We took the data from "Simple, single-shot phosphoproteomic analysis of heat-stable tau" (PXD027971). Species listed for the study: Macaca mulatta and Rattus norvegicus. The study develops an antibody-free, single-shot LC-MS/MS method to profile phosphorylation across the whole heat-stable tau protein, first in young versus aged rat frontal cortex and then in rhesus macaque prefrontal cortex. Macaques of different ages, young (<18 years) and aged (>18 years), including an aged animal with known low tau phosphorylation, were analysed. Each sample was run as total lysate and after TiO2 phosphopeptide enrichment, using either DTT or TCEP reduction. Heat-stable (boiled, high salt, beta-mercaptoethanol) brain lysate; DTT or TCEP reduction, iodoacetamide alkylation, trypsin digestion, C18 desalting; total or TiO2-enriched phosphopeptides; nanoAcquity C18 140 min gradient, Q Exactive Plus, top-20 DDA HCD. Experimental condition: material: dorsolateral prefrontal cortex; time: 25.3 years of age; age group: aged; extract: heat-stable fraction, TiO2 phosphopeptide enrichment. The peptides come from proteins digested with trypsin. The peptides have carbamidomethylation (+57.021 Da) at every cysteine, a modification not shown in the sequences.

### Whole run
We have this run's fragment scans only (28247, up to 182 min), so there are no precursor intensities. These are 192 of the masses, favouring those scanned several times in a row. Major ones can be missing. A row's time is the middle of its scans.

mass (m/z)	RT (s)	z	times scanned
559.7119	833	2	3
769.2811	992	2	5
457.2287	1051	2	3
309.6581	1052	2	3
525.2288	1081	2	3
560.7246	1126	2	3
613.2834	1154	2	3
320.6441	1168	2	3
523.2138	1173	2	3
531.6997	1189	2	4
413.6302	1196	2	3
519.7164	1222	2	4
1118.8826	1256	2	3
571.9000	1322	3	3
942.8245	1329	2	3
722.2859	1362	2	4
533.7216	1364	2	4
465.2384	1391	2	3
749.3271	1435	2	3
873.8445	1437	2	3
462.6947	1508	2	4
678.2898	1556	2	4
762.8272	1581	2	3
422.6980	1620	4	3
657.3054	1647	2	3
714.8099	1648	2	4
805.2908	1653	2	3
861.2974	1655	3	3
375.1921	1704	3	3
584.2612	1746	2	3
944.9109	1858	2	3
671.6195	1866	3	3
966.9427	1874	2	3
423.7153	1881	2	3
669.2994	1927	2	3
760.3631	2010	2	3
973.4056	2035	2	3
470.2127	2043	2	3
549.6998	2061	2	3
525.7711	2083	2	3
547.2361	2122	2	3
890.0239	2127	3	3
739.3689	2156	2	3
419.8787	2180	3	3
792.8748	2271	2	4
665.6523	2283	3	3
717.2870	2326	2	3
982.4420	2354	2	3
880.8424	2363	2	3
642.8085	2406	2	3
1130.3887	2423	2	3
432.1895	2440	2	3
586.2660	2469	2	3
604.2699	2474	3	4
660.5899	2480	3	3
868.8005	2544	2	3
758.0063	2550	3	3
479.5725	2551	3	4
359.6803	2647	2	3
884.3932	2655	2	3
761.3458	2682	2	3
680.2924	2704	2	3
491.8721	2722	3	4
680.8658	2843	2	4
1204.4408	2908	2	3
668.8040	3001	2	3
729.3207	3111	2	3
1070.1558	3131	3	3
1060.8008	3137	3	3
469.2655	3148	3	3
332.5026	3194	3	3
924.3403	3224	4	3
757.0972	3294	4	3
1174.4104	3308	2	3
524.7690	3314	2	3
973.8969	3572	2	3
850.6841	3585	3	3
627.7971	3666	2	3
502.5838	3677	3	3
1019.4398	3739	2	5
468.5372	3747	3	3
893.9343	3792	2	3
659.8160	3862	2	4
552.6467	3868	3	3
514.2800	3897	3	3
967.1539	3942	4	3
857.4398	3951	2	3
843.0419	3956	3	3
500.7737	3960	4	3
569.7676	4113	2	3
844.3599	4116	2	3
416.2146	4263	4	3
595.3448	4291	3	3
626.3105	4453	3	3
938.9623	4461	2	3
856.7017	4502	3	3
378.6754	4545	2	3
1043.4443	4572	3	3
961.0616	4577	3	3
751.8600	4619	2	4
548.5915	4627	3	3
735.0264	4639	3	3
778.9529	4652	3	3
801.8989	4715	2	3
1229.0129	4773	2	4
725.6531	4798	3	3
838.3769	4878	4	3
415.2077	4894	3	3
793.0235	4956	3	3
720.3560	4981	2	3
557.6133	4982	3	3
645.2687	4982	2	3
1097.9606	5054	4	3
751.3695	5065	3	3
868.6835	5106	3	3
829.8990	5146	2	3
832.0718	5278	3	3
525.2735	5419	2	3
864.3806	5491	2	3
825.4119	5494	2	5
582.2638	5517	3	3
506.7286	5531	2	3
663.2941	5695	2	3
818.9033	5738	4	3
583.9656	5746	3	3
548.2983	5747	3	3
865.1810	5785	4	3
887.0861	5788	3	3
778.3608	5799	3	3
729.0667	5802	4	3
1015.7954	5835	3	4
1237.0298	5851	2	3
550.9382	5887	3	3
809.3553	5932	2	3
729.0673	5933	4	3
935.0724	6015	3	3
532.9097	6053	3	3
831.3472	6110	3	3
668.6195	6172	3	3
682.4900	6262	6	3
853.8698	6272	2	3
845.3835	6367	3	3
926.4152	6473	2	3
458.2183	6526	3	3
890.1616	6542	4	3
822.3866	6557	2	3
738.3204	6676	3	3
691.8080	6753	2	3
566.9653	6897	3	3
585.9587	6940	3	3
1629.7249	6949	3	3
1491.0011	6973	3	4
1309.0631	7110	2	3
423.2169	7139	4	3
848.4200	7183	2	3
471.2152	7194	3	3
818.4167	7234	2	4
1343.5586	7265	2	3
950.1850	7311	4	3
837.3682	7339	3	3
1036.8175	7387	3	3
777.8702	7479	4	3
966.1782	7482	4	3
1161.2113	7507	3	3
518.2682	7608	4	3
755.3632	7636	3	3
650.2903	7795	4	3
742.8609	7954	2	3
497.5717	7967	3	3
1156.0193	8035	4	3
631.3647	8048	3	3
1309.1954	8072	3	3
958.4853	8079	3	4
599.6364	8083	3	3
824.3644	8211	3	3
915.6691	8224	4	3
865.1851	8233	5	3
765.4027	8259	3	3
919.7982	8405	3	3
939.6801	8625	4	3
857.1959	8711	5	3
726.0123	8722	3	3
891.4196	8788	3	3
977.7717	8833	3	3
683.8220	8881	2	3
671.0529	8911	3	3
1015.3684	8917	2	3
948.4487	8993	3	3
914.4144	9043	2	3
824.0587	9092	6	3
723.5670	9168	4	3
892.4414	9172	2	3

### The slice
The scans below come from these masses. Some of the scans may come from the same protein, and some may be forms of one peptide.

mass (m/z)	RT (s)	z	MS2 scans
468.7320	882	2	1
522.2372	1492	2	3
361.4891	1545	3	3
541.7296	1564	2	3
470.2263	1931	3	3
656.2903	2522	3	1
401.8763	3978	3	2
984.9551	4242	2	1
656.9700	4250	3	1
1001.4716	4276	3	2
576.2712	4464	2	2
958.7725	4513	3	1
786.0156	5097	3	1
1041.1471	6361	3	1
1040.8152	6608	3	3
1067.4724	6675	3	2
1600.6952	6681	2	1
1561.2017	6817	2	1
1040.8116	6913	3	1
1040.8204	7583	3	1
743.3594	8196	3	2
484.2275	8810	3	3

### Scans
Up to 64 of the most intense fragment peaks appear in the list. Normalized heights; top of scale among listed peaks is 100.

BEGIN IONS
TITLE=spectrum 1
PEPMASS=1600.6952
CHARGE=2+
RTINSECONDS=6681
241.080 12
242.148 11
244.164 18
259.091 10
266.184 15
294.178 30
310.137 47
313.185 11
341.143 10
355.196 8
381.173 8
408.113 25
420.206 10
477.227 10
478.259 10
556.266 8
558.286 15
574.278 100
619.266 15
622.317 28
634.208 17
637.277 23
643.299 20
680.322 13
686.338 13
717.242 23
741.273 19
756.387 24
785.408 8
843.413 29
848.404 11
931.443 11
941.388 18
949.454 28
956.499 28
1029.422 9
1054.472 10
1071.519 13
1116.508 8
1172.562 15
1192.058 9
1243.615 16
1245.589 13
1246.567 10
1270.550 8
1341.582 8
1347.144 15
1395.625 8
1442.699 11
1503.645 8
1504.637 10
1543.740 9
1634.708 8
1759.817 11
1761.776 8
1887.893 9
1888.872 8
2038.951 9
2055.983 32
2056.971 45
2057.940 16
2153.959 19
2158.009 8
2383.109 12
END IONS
Proposed peptides:
1. AGLAPET[Phospho]PETPAGASETAQATDLSLS[Phospho]PGGESK | 99%
Explained peaks: 242.148 -> b3, 313.185 -> b4, 341.143 -> int. PGGE, 408.113 -> int. PET[Phospho], 420.206 -> y4, 477.227 -> y5, 556.266 -> y6-18, 574.278 -> y6, 622.317 -> b7-98, 634.208 -> int. PET[Phospho]PE, 643.299 -> y7-98, 741.273 -> y7, 756.387 -> y8-98, 843.413 -> y9-98, 848.404 -> b9-98, 941.388 -> y9, 949.454 -> b10-98, 956.499 -> y10-98, 1029.422 -> b10-18, 1054.472 -> y10, 1071.519 -> y11-98, 1172.562 -> y12-98, 1192.058 -> y25-98(2+), 1243.615 -> y13-98, 1270.550 -> y12, 1341.582 -> y13, 1442.699 -> y15-98, 1543.740 -> y16-98, 1759.817 -> y18-98, 1887.893 -> y20-98, 2055.983 -> y22-98, 2056.971 -> y22-98 iso1, 2153.959 -> y22, 2383.109 -> y25-98

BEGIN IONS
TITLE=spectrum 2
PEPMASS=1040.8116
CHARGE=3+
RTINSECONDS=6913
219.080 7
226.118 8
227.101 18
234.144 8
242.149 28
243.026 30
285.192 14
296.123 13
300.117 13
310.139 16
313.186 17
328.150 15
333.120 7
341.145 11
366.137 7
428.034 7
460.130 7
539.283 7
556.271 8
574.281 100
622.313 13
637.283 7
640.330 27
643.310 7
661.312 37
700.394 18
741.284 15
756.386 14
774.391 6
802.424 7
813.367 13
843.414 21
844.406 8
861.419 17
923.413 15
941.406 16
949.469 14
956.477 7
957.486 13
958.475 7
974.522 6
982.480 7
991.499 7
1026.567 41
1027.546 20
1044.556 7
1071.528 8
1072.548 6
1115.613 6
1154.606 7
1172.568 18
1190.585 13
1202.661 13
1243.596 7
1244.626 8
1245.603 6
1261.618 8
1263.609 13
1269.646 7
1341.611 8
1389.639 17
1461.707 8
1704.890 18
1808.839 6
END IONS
Against scan 1, the neutral mass is about 79.96 Da lighter. Shared peaks include that scan's b3, b4 and y6. Shifted by that mass: that scan's y7 to 661.312, y9 to 861.419, y10 to 974.522, y12 to 1190.585, y13 to 1261.618.
Proposed peptides:
1. AGLAPETPET[Phospho]PAGASETAQATDLSLSPGGESK | 60%
2. AGLAPETPETPAGASET[Phospho]AQATDLSLSPGGESK | 15%
3. AGLAPETPETPAGAS[Phospho]ETAQATDLSLSPGGESK | 10%
The peaks do not settle the modification site.
Explained peaks, taking the likeliest candidate: 226.118 -> int. PAG, 227.101 -> int. PE, 234.144 -> y2, 242.149 -> b3, 285.192 -> a4, 310.139 -> int. PET-18, 313.186 -> b4, 328.150 -> int. PET, 341.145 -> int. PGGE, 539.283 -> b6, 556.271 -> y6-18, 574.281 -> y6, 622.313 -> b7-18, 640.330 -> b7, 643.310 -> y7-18, 661.312 -> y7, 756.386 -> y8-18, 774.391 -> y8, 843.414 -> y9-18, 844.406 -> y9-17, 861.419 -> y9, 949.469 -> b10-98, 957.486 -> y10-17, 974.522 -> y10, 1071.528 -> y11-18, 1172.568 -> y12-18, 1190.585 -> y12, 1243.596 -> y13-18, 1245.603 -> b14-98, 1261.618 -> y13

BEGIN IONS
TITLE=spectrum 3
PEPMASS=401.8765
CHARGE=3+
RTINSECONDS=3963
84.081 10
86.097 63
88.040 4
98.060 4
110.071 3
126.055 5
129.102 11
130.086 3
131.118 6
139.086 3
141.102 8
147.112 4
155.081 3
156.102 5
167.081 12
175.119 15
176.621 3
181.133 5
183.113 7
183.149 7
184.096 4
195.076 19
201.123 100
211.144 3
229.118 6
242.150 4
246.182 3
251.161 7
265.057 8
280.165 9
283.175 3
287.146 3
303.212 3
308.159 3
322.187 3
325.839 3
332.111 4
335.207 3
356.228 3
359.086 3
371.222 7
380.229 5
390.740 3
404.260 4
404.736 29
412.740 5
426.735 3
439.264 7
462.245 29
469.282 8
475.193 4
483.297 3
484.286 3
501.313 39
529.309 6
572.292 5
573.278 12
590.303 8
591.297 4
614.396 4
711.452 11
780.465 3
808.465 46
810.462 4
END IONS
Proposed peptides:
1. DLPS[Phospho]PLPTKR | 99%
Explained peaks: 84.081 -> immonium K-17, 86.097 -> immonium L/I, 88.040 -> a1, 175.119 -> y1, 183.149 -> int. LP-28, 201.123 -> a2, 211.144 -> int. LP, 229.118 -> b2, 251.161 -> y4(2+), 265.057 -> int. PS[Phospho], 303.212 -> y2, 308.159 -> b3-18, 325.839 -> y8(3+), 356.228 -> y6(2+), 390.740 -> y7-98(2+), 404.260 -> y3, 439.264 -> y8-98(2+), 475.193 -> int. LPS[Phospho]P, 484.286 -> y4-17, 501.313 -> y4, 614.396 -> y5, 711.452 -> y6, 780.465 -> y7-98

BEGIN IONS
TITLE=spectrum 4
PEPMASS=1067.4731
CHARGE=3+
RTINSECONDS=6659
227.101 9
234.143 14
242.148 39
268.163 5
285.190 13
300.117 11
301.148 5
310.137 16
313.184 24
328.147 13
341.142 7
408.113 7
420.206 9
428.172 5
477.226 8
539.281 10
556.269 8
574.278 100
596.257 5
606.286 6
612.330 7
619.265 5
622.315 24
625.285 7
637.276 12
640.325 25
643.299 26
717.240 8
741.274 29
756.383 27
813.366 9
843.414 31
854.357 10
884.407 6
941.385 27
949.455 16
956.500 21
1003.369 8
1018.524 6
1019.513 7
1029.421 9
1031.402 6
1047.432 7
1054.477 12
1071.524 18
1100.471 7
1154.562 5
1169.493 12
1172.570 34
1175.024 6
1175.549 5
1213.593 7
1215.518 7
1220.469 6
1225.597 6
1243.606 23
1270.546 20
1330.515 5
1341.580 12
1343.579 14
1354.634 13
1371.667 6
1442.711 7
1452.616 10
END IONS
The same neutral mass as scan 1, in a different charge state and at about the same time. Shared peaks include that scan's y4, y5, y6, y7, y9, y10, y12 and y13.
Proposed peptides:
1. AGLAPET[Phospho]PETPAGASETAQATDLSLS[Phospho]PGGESK | 70%
2. AGLAPETPET[Phospho]PAGASETAQATDLSLS[Phospho]PGGESK | 30%
The peaks do not settle the modification site.
Explained peaks, taking the likeliest candidate: 227.101 -> int. PE, 234.143 -> y2, 242.148 -> b3, 285.190 -> a4, 301.148 -> int. TAQ, 310.137 -> int. PET-18, 313.184 -> b4, 328.147 -> int. PET, 341.142 -> int. PGGE, 408.113 -> int. PET[Phospho], 420.206 -> y4, 428.172 -> int. PGGES, 477.226 -> y5, 539.281 -> b6, 556.269 -> y6-18, 574.278 -> y6, 622.315 -> b7-98, 643.299 -> y7-98, 741.274 -> y7, 756.383 -> y8-98, 843.414 -> y9-98, 854.357 -> y8, 941.385 -> y9, 949.455 -> b10-98, 956.500 -> y10-98, 1029.421 -> b10-18, 1047.432 -> b10, 1054.477 -> y10, 1071.524 -> y11-98, 1169.493 -> y11, 1172.570 -> y12-98, 1215.518 -> b12, 1243.606 -> y13-98, 1270.546 -> y12, 1341.580 -> y13, 1343.579 -> b14, 1371.667 -> y14-98, 1442.711 -> y15-98, 1452.616 -> y14-17

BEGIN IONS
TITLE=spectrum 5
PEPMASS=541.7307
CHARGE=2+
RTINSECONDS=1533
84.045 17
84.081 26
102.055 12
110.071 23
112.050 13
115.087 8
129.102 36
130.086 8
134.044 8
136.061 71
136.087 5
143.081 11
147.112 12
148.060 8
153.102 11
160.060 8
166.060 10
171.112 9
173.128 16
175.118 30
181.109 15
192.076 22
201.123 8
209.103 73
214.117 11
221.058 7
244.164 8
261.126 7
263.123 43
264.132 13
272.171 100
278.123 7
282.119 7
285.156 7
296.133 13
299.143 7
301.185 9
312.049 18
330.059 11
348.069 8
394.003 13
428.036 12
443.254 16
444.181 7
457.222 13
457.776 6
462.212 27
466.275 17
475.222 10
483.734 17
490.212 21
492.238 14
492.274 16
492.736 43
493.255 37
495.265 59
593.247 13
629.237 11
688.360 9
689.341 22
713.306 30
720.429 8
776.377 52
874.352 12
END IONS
Proposed peptides:
1. AHSGHPGS[Phospho]PR | 99%
Explained peaks: 110.071 -> immonium H, 175.118 -> y1, 181.109 -> a2, 209.103 -> b2, 272.171 -> y2, 278.123 -> b3-18, 282.119 -> int. HSG, 296.133 -> b3, 457.222 -> y9-98(2+), 490.212 -> b5, 492.736 -> p-98(2+), 495.265 -> y5-98, 593.247 -> y5, 689.341 -> y7-98, 713.306 -> b8-98, 776.377 -> y8-98, 874.352 -> y8

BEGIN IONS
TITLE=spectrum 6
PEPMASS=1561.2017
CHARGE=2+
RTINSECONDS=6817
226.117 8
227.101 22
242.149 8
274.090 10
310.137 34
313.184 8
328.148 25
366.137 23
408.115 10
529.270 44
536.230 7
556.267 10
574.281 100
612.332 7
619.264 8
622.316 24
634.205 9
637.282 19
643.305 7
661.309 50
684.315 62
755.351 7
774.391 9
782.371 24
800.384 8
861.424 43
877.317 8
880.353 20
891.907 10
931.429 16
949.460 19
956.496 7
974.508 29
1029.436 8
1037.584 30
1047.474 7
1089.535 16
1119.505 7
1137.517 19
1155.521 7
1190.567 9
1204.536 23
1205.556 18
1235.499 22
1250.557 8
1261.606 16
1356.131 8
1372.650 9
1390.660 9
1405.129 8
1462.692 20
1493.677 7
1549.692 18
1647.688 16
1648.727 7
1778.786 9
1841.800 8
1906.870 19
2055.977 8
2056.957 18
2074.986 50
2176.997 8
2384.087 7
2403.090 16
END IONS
Against scan 1, the neutral mass is about 78.99 Da lighter. Recurring here: scan 1's b3, b4 and y6. Moved by the same mass: scan 1's y22 to 2074.986.
Proposed peptides:
1. AGLAPETPET[Phospho]PAGASETAQ[Deamidated]ATDLSLSPGGESK | 90%
Explained peaks: 226.117 -> int. PAG, 227.101 -> int. PE, 242.149 -> b3, 310.137 -> int. PET-18, 313.184 -> b4, 328.148 -> int. PET, 408.115 -> int. PET[Phospho], 556.267 -> y6-18, 574.281 -> y6, 622.316 -> b7-18, 643.305 -> y7-18, 661.309 -> y7, 774.391 -> y8, 861.424 -> y9, 949.460 -> b10-98, 956.496 -> y10-18, 974.508 -> y10, 1089.535 -> y11, 1190.567 -> y12, 1261.606 -> y13, 1356.131 -> y28-98(2+), 1372.650 -> y14-18, 1390.660 -> y14, 1906.870 -> y20, 2056.957 -> y22-18, 2074.986 -> y22, 2384.087 -> y25-98

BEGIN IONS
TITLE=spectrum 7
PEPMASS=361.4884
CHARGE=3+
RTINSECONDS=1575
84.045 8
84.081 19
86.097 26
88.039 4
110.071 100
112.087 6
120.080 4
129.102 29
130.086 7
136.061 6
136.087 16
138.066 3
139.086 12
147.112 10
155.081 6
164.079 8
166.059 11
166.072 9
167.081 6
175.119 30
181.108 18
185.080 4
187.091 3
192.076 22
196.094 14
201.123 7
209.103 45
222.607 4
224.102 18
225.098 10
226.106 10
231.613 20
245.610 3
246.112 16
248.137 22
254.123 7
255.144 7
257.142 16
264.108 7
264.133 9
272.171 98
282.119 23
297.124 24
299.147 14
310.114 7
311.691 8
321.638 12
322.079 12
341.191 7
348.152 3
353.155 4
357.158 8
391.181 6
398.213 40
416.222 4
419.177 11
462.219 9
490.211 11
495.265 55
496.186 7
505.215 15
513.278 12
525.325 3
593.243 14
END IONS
Same neutral mass as scan 5, in a different charge state. Recurring here: that scan's b2, b5, y1, y2 and y5.
Proposed peptides:
1. AHSGHPGS[Phospho]PR | 99%
Explained peaks: 110.071 -> immonium H, 112.087 -> immonium R-17, 155.081 -> int. PG, 175.119 -> y1, 181.108 -> a2, 209.103 -> b2, 225.098 -> int. HS, 245.610 -> b5(2+), 248.137 -> y5-98(2+), 255.144 -> y2-17, 264.108 -> int. HSG-18, 272.171 -> y2, 282.119 -> int. HSG, 297.124 -> y5(2+), 322.079 -> int. PGS[Phospho], 341.191 -> y3-98, 353.155 -> b4, 357.158 -> b8-98(2+), 398.213 -> y4-98, 419.177 -> int. HSGH, 462.219 -> a5, 490.211 -> b5, 495.265 -> y5-98, 496.186 -> y4, 593.243 -> y5

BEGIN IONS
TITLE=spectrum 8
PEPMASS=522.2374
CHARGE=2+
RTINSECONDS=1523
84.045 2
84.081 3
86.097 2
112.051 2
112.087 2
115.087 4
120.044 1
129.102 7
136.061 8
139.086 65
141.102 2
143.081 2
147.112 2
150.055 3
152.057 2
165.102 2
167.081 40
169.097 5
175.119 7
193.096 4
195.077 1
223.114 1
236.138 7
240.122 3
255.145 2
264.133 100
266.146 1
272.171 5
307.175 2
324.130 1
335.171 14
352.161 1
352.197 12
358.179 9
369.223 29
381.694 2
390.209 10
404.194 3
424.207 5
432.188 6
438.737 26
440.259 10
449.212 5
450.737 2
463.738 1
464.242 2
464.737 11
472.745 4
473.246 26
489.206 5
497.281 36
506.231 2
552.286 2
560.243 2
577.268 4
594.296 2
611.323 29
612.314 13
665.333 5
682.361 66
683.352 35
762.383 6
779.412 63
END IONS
Proposed peptides:
1. S[Phospho]PPANGAPPR | 99%
Explained peaks: 112.087 -> immonium R-17, 141.102 -> int. PA-28, 167.081 -> b2-98, 169.097 -> int. PA, 175.119 -> y1, 255.145 -> y2-17, 264.133 -> b3-98, 266.146 -> int. PPA, 272.171 -> y2, 335.171 -> b4-98, 352.197 -> y3-17, 369.223 -> y3, 381.694 -> y8-17(2+), 390.209 -> y8(2+), 438.737 -> y9(2+), 440.259 -> y4, 449.212 -> b5-98, 473.246 -> p-98(2+), 497.281 -> y5, 506.231 -> b6-98, 577.268 -> b7-98, 594.296 -> y6-17, 611.323 -> y6, 665.333 -> y7-17, 682.361 -> y7, 762.383 -> y8-17, 779.412 -> y8

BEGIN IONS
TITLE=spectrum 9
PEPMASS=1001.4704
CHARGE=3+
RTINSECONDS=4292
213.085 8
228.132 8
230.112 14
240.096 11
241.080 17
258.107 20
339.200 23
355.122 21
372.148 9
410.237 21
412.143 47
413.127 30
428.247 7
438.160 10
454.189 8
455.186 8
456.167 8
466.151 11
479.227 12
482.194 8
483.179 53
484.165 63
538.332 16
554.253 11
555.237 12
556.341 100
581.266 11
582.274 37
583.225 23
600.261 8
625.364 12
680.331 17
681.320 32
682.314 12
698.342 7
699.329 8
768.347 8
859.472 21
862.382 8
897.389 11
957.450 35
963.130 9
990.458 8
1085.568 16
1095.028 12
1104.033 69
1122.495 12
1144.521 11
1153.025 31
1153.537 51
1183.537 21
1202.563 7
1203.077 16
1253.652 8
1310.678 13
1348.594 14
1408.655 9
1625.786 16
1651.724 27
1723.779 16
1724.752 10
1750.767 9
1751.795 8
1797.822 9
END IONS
Proposed peptides:
1. QENGAVVPLQAGDGEEGPAPEPHS[Phospho]PPSKK | 85%
Explained peaks: 228.132 -> int. GAV, 230.112 -> a2, 240.096 -> b2-18, 241.080 -> b2-17, 258.107 -> b2, 339.200 -> int. PLQ, 355.122 -> b3-17, 372.148 -> b3, 410.237 -> int. PLQA, 412.143 -> b4-17, 479.227 -> y8(2+), 482.194 -> b5-18, 483.179 -> b5-17, 538.332 -> y5-18, 556.341 -> y5, 581.266 -> b6-18, 625.364 -> y6-98, 680.331 -> b7-18, 681.320 -> b7-17, 698.342 -> b7, 859.472 -> y8-98, 862.382 -> y16(2+), 957.450 -> y8, 1085.568 -> y10-98, 1104.033 -> y22-98(2+), 1144.521 -> y22-17(2+), 1153.025 -> y22(2+), 1183.537 -> y10, 1202.563 -> y23(2+), 1253.652 -> y12-98, 1310.678 -> y13-98, 1408.655 -> y13, 1625.786 -> y16-98, 1651.724 -> b17, 1723.779 -> y16, 1797.822 -> y18-98

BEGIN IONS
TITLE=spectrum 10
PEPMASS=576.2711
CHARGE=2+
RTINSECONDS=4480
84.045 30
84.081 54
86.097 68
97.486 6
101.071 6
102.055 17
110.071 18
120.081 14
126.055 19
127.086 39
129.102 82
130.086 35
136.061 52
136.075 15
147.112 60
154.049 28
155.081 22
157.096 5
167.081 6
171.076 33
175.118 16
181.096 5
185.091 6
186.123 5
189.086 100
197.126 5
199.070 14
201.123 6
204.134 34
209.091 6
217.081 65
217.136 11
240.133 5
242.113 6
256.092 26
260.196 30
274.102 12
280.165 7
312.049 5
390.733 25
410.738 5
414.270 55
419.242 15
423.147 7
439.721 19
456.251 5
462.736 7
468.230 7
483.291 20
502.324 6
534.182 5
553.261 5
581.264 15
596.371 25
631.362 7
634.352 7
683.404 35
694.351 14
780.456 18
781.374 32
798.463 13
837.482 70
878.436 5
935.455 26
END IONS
Proposed peptides:
1. SEGPSLS[Phospho]PLGK | 99%
Explained peaks: 84.045 -> immonium E-18, 84.081 -> immonium K-17, 86.097 -> immonium L/I, 102.055 -> immonium E, 127.086 -> int. GP-28, 129.102 -> y1-18, 130.086 -> y1-17, 147.112 -> y1, 155.081 -> int. GP, 157.096 -> int. PS-28, 167.081 -> int. PS-18, 185.091 -> int. PS, 186.123 -> y2-18, 189.086 -> a2, 199.070 -> b2-18, 201.123 -> int. SL, 204.134 -> y2, 217.081 -> b2, 242.113 -> int. GPS, 256.092 -> b3-18, 274.102 -> b3, 390.733 -> y8-98(2+), 414.270 -> y4, 419.242 -> y9-98(2+), 439.721 -> y8(2+), 468.230 -> y9(2+), 483.291 -> y5-98, 553.261 -> b6-18, 581.264 -> y5, 596.371 -> y6-98, 683.404 -> y7-98, 694.351 -> y6, 780.456 -> y8-98, 837.482 -> y9-98, 878.436 -> y8, 935.455 -> y9

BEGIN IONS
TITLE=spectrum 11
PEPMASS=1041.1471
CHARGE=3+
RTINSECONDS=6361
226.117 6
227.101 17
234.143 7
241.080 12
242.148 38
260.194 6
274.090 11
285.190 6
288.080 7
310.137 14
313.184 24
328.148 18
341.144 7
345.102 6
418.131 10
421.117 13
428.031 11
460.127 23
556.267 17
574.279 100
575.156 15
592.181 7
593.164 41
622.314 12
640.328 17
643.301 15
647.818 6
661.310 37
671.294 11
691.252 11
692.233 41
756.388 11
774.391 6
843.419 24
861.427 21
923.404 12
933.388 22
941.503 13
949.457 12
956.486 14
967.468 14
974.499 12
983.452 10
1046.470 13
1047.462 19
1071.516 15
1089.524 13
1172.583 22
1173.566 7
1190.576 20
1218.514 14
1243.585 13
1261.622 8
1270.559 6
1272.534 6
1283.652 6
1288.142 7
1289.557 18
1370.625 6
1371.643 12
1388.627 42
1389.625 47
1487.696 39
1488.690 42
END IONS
Proposed peptides:
1. AGLAPETPETPAGAS[Phospho]ETAQATDLSLSPGGESK selected as M+1 | 45%
2. AGLAPETPETPAGASET[Phospho]AQATDLSLSPGGESK selected as M+1 | 35%
3. AGLAPETPET[Phospho]PAGASETAQATDLSLSPGGESK selected as M+1 | 10%
The peaks do not settle the modification site.
Explained peaks, taking the likeliest candidate: 226.117 -> int. PAG, 227.101 -> int. PE, 234.143 -> y2, 242.148 -> b3, 285.190 -> a4, 310.137 -> int. PET-18, 313.184 -> b4, 328.148 -> int. PET, 341.144 -> int. PGGE, 556.267 -> y6-18, 574.279 -> y6, 622.314 -> b7-18, 640.328 -> b7, 643.301 -> y7-18, 661.310 -> y7, 756.388 -> y8-18, 774.391 -> y8, 843.419 -> y9-18, 861.427 -> y9, 949.457 -> b10-18, 956.486 -> y10-18, 967.468 -> b10, 974.499 -> y10, 1071.516 -> y11-18, 1089.524 -> y11, 1172.583 -> y12-18, 1173.566 -> y12-17, 1190.576 -> y12, 1261.622 -> y13

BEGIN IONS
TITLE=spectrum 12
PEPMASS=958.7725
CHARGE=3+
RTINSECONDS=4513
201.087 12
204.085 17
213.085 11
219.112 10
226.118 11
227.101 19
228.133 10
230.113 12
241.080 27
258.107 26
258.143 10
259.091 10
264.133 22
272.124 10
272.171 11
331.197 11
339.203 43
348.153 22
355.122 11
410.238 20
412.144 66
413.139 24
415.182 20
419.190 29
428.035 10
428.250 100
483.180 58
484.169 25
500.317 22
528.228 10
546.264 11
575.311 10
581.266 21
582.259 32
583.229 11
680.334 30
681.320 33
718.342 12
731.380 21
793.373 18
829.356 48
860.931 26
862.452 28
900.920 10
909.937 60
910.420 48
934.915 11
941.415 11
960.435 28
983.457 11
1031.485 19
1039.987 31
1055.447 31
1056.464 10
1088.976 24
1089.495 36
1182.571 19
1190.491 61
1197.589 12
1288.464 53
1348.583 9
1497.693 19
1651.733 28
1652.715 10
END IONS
Compared with scan 9, the neutral mass is about 128.09 Da lighter. Shared peaks include scan 9's b2 and b17. Moved by the same mass, divided by the ion's charge: that scan's y5 to 428.250 (y4 here), y8 to 829.356 (y7 here), y8(2+) to 415.182 (y7(2+) here), y10 to 1055.447 (y9 here), y22(2+) to 1088.976 (y21(2+) here).
Proposed peptides:
1. QENGAVVPLQAGDGEEGPAPEPHS[Phospho]PPSK | 90%
Explained peaks: 226.118 -> int. GPA, 227.101 -> int. PE, 228.133 -> int. GAV, 230.113 -> a2, 241.080 -> b2-17, 258.107 -> b2, 259.091 -> int. EE, 331.197 -> y3, 339.203 -> int. PLQ, 355.122 -> b3-17, 410.238 -> y4-18, 412.144 -> b4-17, 415.182 -> y7(2+), 428.250 -> y4, 483.180 -> b5-17, 528.228 -> y9(2+), 581.266 -> b6-18, 680.334 -> b7-18, 681.320 -> b7-17, 731.380 -> y7-98, 829.356 -> y7, 934.915 -> y19-98(2+), 1039.987 -> y21-98(2+), 1055.447 -> y9, 1088.976 -> y21(2+), 1182.571 -> y12-98, 1497.693 -> y15-98, 1651.733 -> b17

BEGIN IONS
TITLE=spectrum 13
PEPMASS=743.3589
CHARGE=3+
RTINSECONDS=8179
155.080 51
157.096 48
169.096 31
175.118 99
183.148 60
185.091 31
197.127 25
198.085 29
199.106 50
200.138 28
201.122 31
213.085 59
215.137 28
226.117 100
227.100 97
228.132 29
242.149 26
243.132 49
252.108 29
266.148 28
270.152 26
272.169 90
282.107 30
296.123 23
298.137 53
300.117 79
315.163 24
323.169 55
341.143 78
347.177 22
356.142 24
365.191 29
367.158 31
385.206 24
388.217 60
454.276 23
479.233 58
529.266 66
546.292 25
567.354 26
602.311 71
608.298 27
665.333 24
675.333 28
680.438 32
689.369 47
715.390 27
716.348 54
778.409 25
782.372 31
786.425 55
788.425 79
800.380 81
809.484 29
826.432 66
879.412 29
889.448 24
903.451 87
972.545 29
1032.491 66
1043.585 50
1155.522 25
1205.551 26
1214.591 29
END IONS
Proposed peptides:
1. NLHNPIVQS[Phospho]LEDLEDQKR | 99%
Explained peaks: 175.118 -> y1, 200.138 -> a2, 228.132 -> b2, 347.177 -> b3-18, 365.191 -> b3, 479.233 -> b4, 529.266 -> y4-17, 546.292 -> y4, 675.333 -> y5, 689.369 -> b6, 788.425 -> y6, 826.432 -> y14-98(2+), 903.451 -> y7, 1032.491 -> y8, 1214.591 -> y10-98

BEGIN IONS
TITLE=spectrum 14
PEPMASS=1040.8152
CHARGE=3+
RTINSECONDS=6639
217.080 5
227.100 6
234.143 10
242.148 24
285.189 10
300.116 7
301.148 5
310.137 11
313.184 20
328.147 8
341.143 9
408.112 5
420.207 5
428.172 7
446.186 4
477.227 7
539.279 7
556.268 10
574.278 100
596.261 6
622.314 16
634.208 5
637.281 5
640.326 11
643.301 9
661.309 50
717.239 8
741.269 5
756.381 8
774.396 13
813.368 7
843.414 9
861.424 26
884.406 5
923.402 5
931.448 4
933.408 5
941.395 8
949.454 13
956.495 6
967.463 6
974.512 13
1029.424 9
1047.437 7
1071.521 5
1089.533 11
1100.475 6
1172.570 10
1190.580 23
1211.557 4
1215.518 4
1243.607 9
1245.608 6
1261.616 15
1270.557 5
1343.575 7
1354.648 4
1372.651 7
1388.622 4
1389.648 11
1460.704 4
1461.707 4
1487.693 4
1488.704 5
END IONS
Against scan 1, the neutral mass is about 79.95 Da lighter. Recurring here: that scan's b3, b4, y4, y5 and y6. Moved by the same mass: scan 1's y7 to 661.309, y9 to 861.424, y10 to 974.512, y12 to 1190.580, y13 to 1261.616.
Proposed peptides:
1. AGLAPETPET[Phospho]PAGASETAQATDLSLSPGGESK | 80%
2. AGLAPET[Phospho]PETPAGASETAQATDLSLSPGGESK | 15%
The peaks do not settle the modification site.
Explained peaks, taking the likeliest candidate: 217.080 -> int. SE, 227.100 -> int. PE, 234.143 -> y2, 242.148 -> b3, 285.189 -> a4, 301.148 -> int. TAQ, 310.137 -> int. PET-18, 313.184 -> b4, 328.147 -> int. PET, 341.143 -> int. PGGE, 408.112 -> int. PET[Phospho], 420.207 -> y4, 428.172 -> int. PGGES, 477.227 -> y5, 539.279 -> b6, 556.268 -> y6-18, 574.278 -> y6, 622.314 -> b7-18, 640.326 -> b7, 643.301 -> y7-18, 661.309 -> y7, 756.381 -> y8-18, 774.396 -> y8, 843.414 -> y9-18, 861.424 -> y9, 949.454 -> b10-98, 956.495 -> y10-18, 974.512 -> y10, 1029.424 -> b10-18, 1047.437 -> b10, 1071.521 -> y11-18, 1089.533 -> y11, 1172.570 -> y12-18, 1190.580 -> y12, 1215.518 -> b12, 1243.607 -> y13-18, 1245.608 -> b14-98, 1261.616 -> y13, 1343.575 -> b14, 1372.651 -> y14-17, 1460.704 -> y15, 1461.707 -> y15 iso1

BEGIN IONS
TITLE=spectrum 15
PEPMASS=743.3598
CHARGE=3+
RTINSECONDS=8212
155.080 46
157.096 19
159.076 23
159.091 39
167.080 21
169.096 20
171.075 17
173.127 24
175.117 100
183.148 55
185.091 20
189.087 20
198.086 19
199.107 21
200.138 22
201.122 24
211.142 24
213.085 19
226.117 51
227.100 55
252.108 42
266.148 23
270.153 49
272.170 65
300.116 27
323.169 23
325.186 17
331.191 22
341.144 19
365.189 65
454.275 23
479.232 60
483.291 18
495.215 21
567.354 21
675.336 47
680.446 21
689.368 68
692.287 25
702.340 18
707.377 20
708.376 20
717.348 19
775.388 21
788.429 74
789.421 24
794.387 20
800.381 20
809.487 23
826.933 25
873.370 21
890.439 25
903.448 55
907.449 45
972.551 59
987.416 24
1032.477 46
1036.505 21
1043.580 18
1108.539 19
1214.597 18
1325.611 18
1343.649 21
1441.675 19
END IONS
Same precursor as scan 13. The peaks in common include scan 13's b3, b4, b6, y1, y5, y7 and y8.
Proposed peptides:
1. NLHNPIVQS[Phospho]LEDLEDQKR | 99%
Explained peaks: 175.117 -> y1, 200.138 -> a2, 325.186 -> int. NPI, 365.189 -> b3, 479.232 -> b4, 675.336 -> y5, 689.368 -> b6, 788.429 -> b7, 903.448 -> y7, 1032.477 -> y8, 1214.597 -> y10-98, 1325.611 -> b11

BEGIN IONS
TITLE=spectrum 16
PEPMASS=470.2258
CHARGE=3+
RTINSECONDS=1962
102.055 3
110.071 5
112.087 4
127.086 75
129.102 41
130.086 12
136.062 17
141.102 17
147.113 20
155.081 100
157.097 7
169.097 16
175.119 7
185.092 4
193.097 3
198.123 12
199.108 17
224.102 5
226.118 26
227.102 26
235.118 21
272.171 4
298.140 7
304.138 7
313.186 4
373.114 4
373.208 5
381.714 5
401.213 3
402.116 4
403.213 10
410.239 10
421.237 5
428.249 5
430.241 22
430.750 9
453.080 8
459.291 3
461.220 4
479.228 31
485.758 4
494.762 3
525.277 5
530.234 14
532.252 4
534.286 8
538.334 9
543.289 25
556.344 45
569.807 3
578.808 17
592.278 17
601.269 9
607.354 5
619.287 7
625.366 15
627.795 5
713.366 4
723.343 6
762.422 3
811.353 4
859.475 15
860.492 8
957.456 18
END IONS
Relative to scan 9, the neutral mass is about 1593.73 Da lighter. Recurring here: that scan's y5, y8 and y8(2+).
Proposed peptides:
1. GPAPEPHS[Phospho]PPSKK | 99%
Explained peaks: 102.055 -> immonium E, 110.071 -> immonium H, 127.086 -> a2, 129.102 -> y1-18, 130.086 -> y1-17, 141.102 -> int. PA-28, 147.113 -> y1, 155.081 -> b2, 157.097 -> int. PS-28, 169.097 -> int. PA, 185.092 -> int. PS, 198.123 -> a3, 199.108 -> int. PE-28, 226.118 -> b3, 227.102 -> int. PE, 235.118 -> int. PH, 298.140 -> int. APE, 313.186 -> y6-98(2+), 381.714 -> y7-98(2+), 402.116 -> int. PHS[Phospho], 410.239 -> int. PPSK, 430.241 -> y8-98(2+), 459.291 -> y4, 479.228 -> y8(2+), 494.762 -> y9-98(2+), 538.334 -> y5-18, 543.289 -> y10-98(2+), 556.344 -> y5, 578.808 -> y11-98(2+), 592.278 -> y10(2+), 619.287 -> y11-17(2+), 625.366 -> y6-98, 627.795 -> y11(2+), 723.343 -> y6, 762.422 -> y7-98, 859.475 -> y8-98, 957.456 -> y8

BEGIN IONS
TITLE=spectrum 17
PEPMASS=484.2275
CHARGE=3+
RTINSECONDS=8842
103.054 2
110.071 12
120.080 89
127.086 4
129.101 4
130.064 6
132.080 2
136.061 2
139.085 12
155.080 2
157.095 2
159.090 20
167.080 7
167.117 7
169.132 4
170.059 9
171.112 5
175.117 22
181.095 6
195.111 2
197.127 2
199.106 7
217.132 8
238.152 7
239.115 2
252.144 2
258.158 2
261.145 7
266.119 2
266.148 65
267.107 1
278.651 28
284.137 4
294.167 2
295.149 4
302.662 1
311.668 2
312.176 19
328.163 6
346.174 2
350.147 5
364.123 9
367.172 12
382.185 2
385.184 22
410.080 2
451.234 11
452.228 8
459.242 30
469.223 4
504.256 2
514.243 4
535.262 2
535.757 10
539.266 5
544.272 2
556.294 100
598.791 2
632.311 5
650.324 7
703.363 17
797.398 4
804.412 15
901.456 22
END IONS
Proposed peptides:
1. S[Phospho]PVWPTFPFHR | 99%
Explained peaks: 110.071 -> immonium H, 120.080 -> immonium F, 159.090 -> immonium W, 167.080 -> b2-98, 169.132 -> int. PV-28, 171.112 -> int. PT-28, 175.117 -> y1, 181.095 -> int. PT-18, 197.127 -> int. PV, 199.106 -> int. PT, 266.148 -> b3-98, 278.651 -> y4(2+), 284.137 -> int. WP, 294.167 -> y2-18, 295.149 -> y2-17, 312.176 -> y2, 328.163 -> int. PTF-18, 346.174 -> int. PTF, 364.123 -> b3, 367.172 -> int. WPT-18, 382.185 -> int. PFH, 385.184 -> int. WPT, 451.234 -> y7(2+), 452.228 -> b4-98, 459.242 -> y3, 535.262 -> y8-18(2+), 535.757 -> y8-17(2+), 539.266 -> y4-17, 544.272 -> y8(2+), 556.294 -> y4, 650.324 -> b6-98, 703.363 -> y5, 797.398 -> b7-98, 804.412 -> y6, 901.456 -> y7

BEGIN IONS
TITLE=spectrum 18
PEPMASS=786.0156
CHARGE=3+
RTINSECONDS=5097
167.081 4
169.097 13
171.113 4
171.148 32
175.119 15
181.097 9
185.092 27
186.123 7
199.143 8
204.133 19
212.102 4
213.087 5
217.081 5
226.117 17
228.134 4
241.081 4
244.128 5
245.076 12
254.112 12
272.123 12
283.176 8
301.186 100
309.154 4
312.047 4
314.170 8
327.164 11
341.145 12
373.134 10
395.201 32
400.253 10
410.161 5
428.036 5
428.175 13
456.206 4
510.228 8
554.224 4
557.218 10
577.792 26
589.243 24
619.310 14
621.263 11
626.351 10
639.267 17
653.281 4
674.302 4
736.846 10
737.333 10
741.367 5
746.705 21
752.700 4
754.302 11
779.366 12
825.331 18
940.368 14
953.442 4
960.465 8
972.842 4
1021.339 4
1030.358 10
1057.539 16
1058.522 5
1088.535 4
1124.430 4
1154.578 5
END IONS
Proposed peptides:
1. [Acetyl]-AASSSEVSEMKGVEES[Phospho]PEVPGK | 90%
Explained peaks: 167.081 -> b2-18, 185.092 -> b2, 186.123 -> y2-18, 204.133 -> y2, 244.128 -> a3, 254.112 -> b3-18, 272.123 -> b3, 283.176 -> y3-18, 301.186 -> y3, 341.145 -> b4-18, 400.253 -> y4, 428.175 -> b5-18, 557.218 -> b6-18, 626.351 -> y6, 674.302 -> b7

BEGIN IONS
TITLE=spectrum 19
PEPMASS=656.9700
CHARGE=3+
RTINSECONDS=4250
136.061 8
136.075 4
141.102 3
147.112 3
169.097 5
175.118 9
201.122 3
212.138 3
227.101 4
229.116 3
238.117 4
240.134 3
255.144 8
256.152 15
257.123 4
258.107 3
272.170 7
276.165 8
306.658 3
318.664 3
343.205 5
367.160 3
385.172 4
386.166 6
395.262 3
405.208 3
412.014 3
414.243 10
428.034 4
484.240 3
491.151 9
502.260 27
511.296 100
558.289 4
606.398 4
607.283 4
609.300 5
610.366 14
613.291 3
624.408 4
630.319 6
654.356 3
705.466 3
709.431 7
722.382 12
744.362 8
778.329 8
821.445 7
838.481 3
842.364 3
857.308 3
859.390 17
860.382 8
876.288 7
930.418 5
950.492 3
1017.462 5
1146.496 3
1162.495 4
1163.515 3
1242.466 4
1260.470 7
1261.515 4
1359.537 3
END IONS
Proposed peptides:
1. AGQEPS[Phospho]PEPGTEVVPAAPR | 85%
Explained peaks: 141.102 -> int. PA-28, 169.097 -> int. PA, 175.118 -> y1, 201.122 -> int. EV-28, 227.101 -> int. EP, 229.116 -> int. EV, 240.134 -> int. PAA, 255.144 -> y2-17, 256.152 -> y5(2+), 257.123 -> b3, 258.107 -> int. QE, 272.170 -> y2, 343.205 -> y3, 385.172 -> int. EPGT, 386.166 -> b4, 414.243 -> y4, 484.240 -> int. PGTEV, 491.151 -> int. EPS[Phospho]P, 511.296 -> y5, 610.366 -> y6, 709.431 -> y7, 778.329 -> b8-98, 821.445 -> y8-17, 838.481 -> y8, 1162.495 -> b12-98, 1242.466 -> b12-18, 1260.470 -> b12, 1359.537 -> b13

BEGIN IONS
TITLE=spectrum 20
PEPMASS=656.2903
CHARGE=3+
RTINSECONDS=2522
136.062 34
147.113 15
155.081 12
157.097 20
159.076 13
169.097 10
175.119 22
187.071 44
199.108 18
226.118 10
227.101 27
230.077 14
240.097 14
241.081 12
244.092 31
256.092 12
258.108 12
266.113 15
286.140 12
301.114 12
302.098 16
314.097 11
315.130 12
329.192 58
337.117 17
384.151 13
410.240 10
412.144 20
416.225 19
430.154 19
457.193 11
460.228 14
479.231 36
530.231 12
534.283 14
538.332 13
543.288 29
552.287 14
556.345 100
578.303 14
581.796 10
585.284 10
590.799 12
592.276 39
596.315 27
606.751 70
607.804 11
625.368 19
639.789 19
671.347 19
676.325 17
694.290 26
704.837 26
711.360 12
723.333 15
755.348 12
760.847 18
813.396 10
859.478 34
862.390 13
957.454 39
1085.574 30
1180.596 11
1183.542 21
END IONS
Relative to scan 16, the neutral mass is about 558.19 Da heavier. Recurring here: scan 16's y1, y5, y6, y8, y8(2+) and y10(2+).
Proposed peptides:
1. AGDGEEGPAPEPHS[Phospho]PPSKK | 95%
Explained peaks: 147.113 -> y1, 155.081 -> int. GP, 159.076 -> int. GE-28, 169.097 -> int. PA, 187.071 -> int. GE, 199.108 -> int. PE-28, 226.118 -> int. GPA, 227.101 -> int. PE, 230.077 -> int. GDG, 244.092 -> b3, 301.114 -> b4, 302.098 -> int. DGE, 410.240 -> int. PPSK, 412.144 -> b5-18, 430.154 -> b5, 479.231 -> y8(2+), 538.332 -> y5-18, 543.288 -> y10-98(2+), 556.345 -> y5, 592.276 -> y10(2+), 625.368 -> y6-98, 676.325 -> y12(2+), 704.837 -> y13(2+), 723.333 -> y6, 760.847 -> y14-17(2+), 813.396 -> y16-98(2+), 859.478 -> y8-98, 862.390 -> y16(2+), 957.454 -> y8, 1085.574 -> y10-98, 1183.542 -> y10

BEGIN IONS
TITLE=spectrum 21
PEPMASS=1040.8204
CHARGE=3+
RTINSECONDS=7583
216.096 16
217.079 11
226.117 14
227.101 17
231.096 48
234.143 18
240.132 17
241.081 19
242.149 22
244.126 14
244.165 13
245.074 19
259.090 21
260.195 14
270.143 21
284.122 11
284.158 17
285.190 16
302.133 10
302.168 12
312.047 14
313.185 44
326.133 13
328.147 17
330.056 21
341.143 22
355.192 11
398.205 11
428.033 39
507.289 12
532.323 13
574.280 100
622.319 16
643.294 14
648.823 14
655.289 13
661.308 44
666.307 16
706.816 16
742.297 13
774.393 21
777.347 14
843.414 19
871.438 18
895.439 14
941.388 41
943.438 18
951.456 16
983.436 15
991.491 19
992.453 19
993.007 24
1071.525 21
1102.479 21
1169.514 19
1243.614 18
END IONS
Compared with scan 1, the neutral mass is about 79.94 Da lighter. The peaks in common include scan 1's b3, b4, y6 and y9.
Proposed peptides:
1. AGLAPETPETPAGASETAQATDLS[Phospho]LSPGGESK | 85%
Explained peaks: 216.096 -> int. GAS, 226.117 -> int. PAG, 234.143 -> y2, 242.149 -> b3, 270.143 -> int. TPA, 284.122 -> int. ETA-18, 285.190 -> a4, 302.133 -> int. ETA, 313.185 -> b4, 328.147 -> int. PET, 341.143 -> int. PGGE, 574.280 -> y6, 622.319 -> b7-18, 643.294 -> y7-18, 655.289 -> int. PETPET, 661.308 -> y7, 774.393 -> y8, 843.414 -> y9-98, 941.388 -> y9, 1071.525 -> y11-98, 1169.514 -> y11, 1243.614 -> y13-98

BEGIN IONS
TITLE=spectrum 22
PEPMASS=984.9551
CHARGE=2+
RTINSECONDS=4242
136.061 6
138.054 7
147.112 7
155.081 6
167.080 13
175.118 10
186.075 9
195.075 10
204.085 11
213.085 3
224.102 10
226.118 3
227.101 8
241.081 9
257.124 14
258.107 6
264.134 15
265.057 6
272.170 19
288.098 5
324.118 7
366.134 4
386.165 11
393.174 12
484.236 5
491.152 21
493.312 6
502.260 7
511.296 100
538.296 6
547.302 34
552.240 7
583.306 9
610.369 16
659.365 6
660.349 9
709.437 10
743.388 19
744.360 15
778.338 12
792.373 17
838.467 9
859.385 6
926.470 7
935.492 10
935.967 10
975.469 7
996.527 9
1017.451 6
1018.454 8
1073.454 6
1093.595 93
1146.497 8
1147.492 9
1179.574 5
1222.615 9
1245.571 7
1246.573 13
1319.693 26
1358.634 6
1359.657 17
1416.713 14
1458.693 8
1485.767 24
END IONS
The same neutral mass as scan 19, at another charge and at about the same time. The peaks in common include that scan's b3, b4, y1, y2, y5, y6, y7 and y8.
Proposed peptides:
1. AGQEPS[Phospho]PEPGTEVVPAAPR | 99%
Explained peaks: 155.081 -> int. PG, 175.118 -> y1, 227.101 -> int. EP, 257.124 -> b3, 258.107 -> int. QE, 265.057 -> int. PS[Phospho], 272.170 -> y2, 386.165 -> b4, 484.236 -> int. PGTEV, 491.152 -> int. EPS[Phospho]P, 511.296 -> y5, 538.296 -> y11-18(2+), 547.302 -> y11(2+), 552.240 -> b6-98, 583.306 -> int. PGTEVV, 610.369 -> y6, 660.349 -> y13(2+), 709.437 -> y7, 743.388 -> y15-98(2+), 778.338 -> b8-98, 792.373 -> y15(2+), 838.467 -> y8, 935.967 -> p-98(2+), 1093.595 -> y11, 1319.693 -> y13, 1485.767 -> y15-98

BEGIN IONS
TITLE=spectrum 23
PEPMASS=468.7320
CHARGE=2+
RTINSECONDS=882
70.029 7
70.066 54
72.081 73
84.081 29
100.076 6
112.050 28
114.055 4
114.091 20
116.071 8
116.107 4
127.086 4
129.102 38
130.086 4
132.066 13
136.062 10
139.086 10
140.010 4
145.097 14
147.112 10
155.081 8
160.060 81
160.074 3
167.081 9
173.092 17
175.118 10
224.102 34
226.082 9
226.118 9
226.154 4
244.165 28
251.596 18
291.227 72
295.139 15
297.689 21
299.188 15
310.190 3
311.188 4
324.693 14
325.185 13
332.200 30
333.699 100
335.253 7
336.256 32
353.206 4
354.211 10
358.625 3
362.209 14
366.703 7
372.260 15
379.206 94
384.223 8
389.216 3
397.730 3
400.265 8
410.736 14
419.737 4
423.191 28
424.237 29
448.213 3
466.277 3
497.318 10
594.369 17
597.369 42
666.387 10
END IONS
Proposed peptides:
1. ATS[Phospho]PQKPK | 99%
Explained peaks: 70.066 -> immonium P, 84.081 -> immonium K-17, 129.102 -> y1-18, 130.086 -> y1-17, 145.097 -> a2, 147.112 -> y1, 155.081 -> b2-18, 173.092 -> b2, 226.154 -> y2-18, 244.165 -> y2, 299.188 -> y5(2+), 333.699 -> y6-98(2+), 354.211 -> int. PQK, 372.260 -> y3, 384.223 -> y7-98(2+), 419.737 -> p-98(2+), 597.369 -> y5, 666.387 -> y6-98

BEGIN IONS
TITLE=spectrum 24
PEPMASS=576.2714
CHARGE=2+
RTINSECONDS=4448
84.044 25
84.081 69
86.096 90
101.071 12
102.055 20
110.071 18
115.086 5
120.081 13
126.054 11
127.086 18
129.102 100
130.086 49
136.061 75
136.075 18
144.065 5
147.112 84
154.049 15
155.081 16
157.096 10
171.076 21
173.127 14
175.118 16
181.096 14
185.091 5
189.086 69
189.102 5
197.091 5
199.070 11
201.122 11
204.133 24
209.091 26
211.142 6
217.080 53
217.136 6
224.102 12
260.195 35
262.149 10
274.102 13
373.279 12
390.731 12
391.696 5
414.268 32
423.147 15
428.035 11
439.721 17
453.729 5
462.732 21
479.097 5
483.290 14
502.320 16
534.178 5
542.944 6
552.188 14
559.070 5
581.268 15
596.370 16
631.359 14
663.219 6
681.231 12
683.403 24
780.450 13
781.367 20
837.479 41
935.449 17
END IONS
Same precursor as scan 10. Shared peaks include scan 10's b2, b3, y1, y2, y4, y5, y8(2+) and y9.
Proposed peptides:
1. SEGPSLS[Phospho]PLGK | 99%
Explained peaks: 84.044 -> immonium E-18, 84.081 -> immonium K-17, 86.096 -> immonium L/I, 102.055 -> immonium E, 127.086 -> int. GP-28, 129.102 -> y1-18, 130.086 -> y1-17, 147.112 -> y1, 155.081 -> int. GP, 157.096 -> int. PS-28, 173.127 -> int. SL-28, 185.091 -> int. PS, 189.086 -> a2, 199.070 -> b2-18, 201.122 -> int. SL, 204.133 -> y2, 211.142 -> int. PL, 217.080 -> b2, 274.102 -> b3, 390.731 -> y8-98(2+), 414.268 -> y4, 439.721 -> y8(2+), 483.290 -> y5-98, 581.268 -> y5, 596.370 -> y6-98, 683.403 -> y7-98, 780.450 -> y8-98, 837.479 -> y9-98, 935.449 -> y9

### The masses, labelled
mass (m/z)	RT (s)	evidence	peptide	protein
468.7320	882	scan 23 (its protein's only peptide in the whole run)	ATS[Phospho]PQKPK	Mobp (rests on one peptide)
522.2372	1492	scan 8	S[Phospho]PPANGAPPR	PRRT2
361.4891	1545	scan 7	AHSGHPGS[Phospho]PR	PRRT2
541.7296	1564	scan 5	AHSGHPGS[Phospho]PR	PRRT2
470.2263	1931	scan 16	GPAPEPHS[Phospho]PPSKK	PRRT2
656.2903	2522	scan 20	AGDGEEGPAPEPHS[Phospho]PPSKK	PRRT2
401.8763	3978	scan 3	DLPS[Phospho]PLPTKR	Csdc2
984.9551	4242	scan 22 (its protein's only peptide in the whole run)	AGQEPS[Phospho]PEPGTEVVPAAPR	FLYWCH2 (rests on one peptide)
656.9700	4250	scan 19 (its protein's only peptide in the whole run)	AGQEPS[Phospho]PEPGTEVVPAAPR	FLYWCH2 (rests on one peptide)
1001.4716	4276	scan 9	QENGAVVPLQAGDGEEGPAPEPHS[Phospho]PPSKK	PRRT2
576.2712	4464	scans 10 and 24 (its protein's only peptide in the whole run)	SEGPSLS[Phospho]PLGK	C17orf100 (rests on one peptide)
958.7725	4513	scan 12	QENGAVVPLQAGDGEEGPAPEPHS[Phospho]PPSK	PRRT2
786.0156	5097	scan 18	[Acetyl]-AASSSEVSEMKGVEES[Phospho]PEVPGK	PRRT2
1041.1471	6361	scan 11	AGLAPETPETPAGAS[Phospho]ETAQATDLSLSPGGESK selected as M+1 (site uncertain)	PRRT2
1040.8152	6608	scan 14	AGLAPETPET[Phospho]PAGASETAQATDLSLSPGGESK (site uncertain)	PRRT2
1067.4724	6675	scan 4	AGLAPET[Phospho]PETPAGASETAQATDLSLS[Phospho]PGGESK (site uncertain)	PRRT2
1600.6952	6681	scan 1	AGLAPET[Phospho]PETPAGASETAQATDLSLS[Phospho]PGGESK	PRRT2
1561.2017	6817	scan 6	AGLAPETPET[Phospho]PAGASETAQ[Deamidated]ATDLSLSPGGESK	PRRT2
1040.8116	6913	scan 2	AGLAPETPET[Phospho]PAGASETAQATDLSLSPGGESK (site uncertain)	PRRT2
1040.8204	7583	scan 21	AGLAPETPETPAGASETAQATDLS[Phospho]LSPGGESK	PRRT2
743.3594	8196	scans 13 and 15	NLHNPIVQS[Phospho]LEDLEDQKR	KAZN
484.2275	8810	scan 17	S[Phospho]PVWPTFPFHR	Csdc2

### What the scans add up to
- Scans 1, 2, 4, 5, 6, 7, 8, 9, 11, 12, 14, 16, 18, 20 and 21: 8 peptides of Proline rich transmembrane protein 2 (PRRT2, F6YBL7). These scans cover residues 2-23, 65-96, 179-217 and 231-240 of its 340 residues.
- Scans 3 and 17: 2 peptides of Cold shock domain-containing protein C2 (Csdc2, Q63430, Rattus norvegicus). These scans cover residues 19-29 and 45-54 of its 154 residues.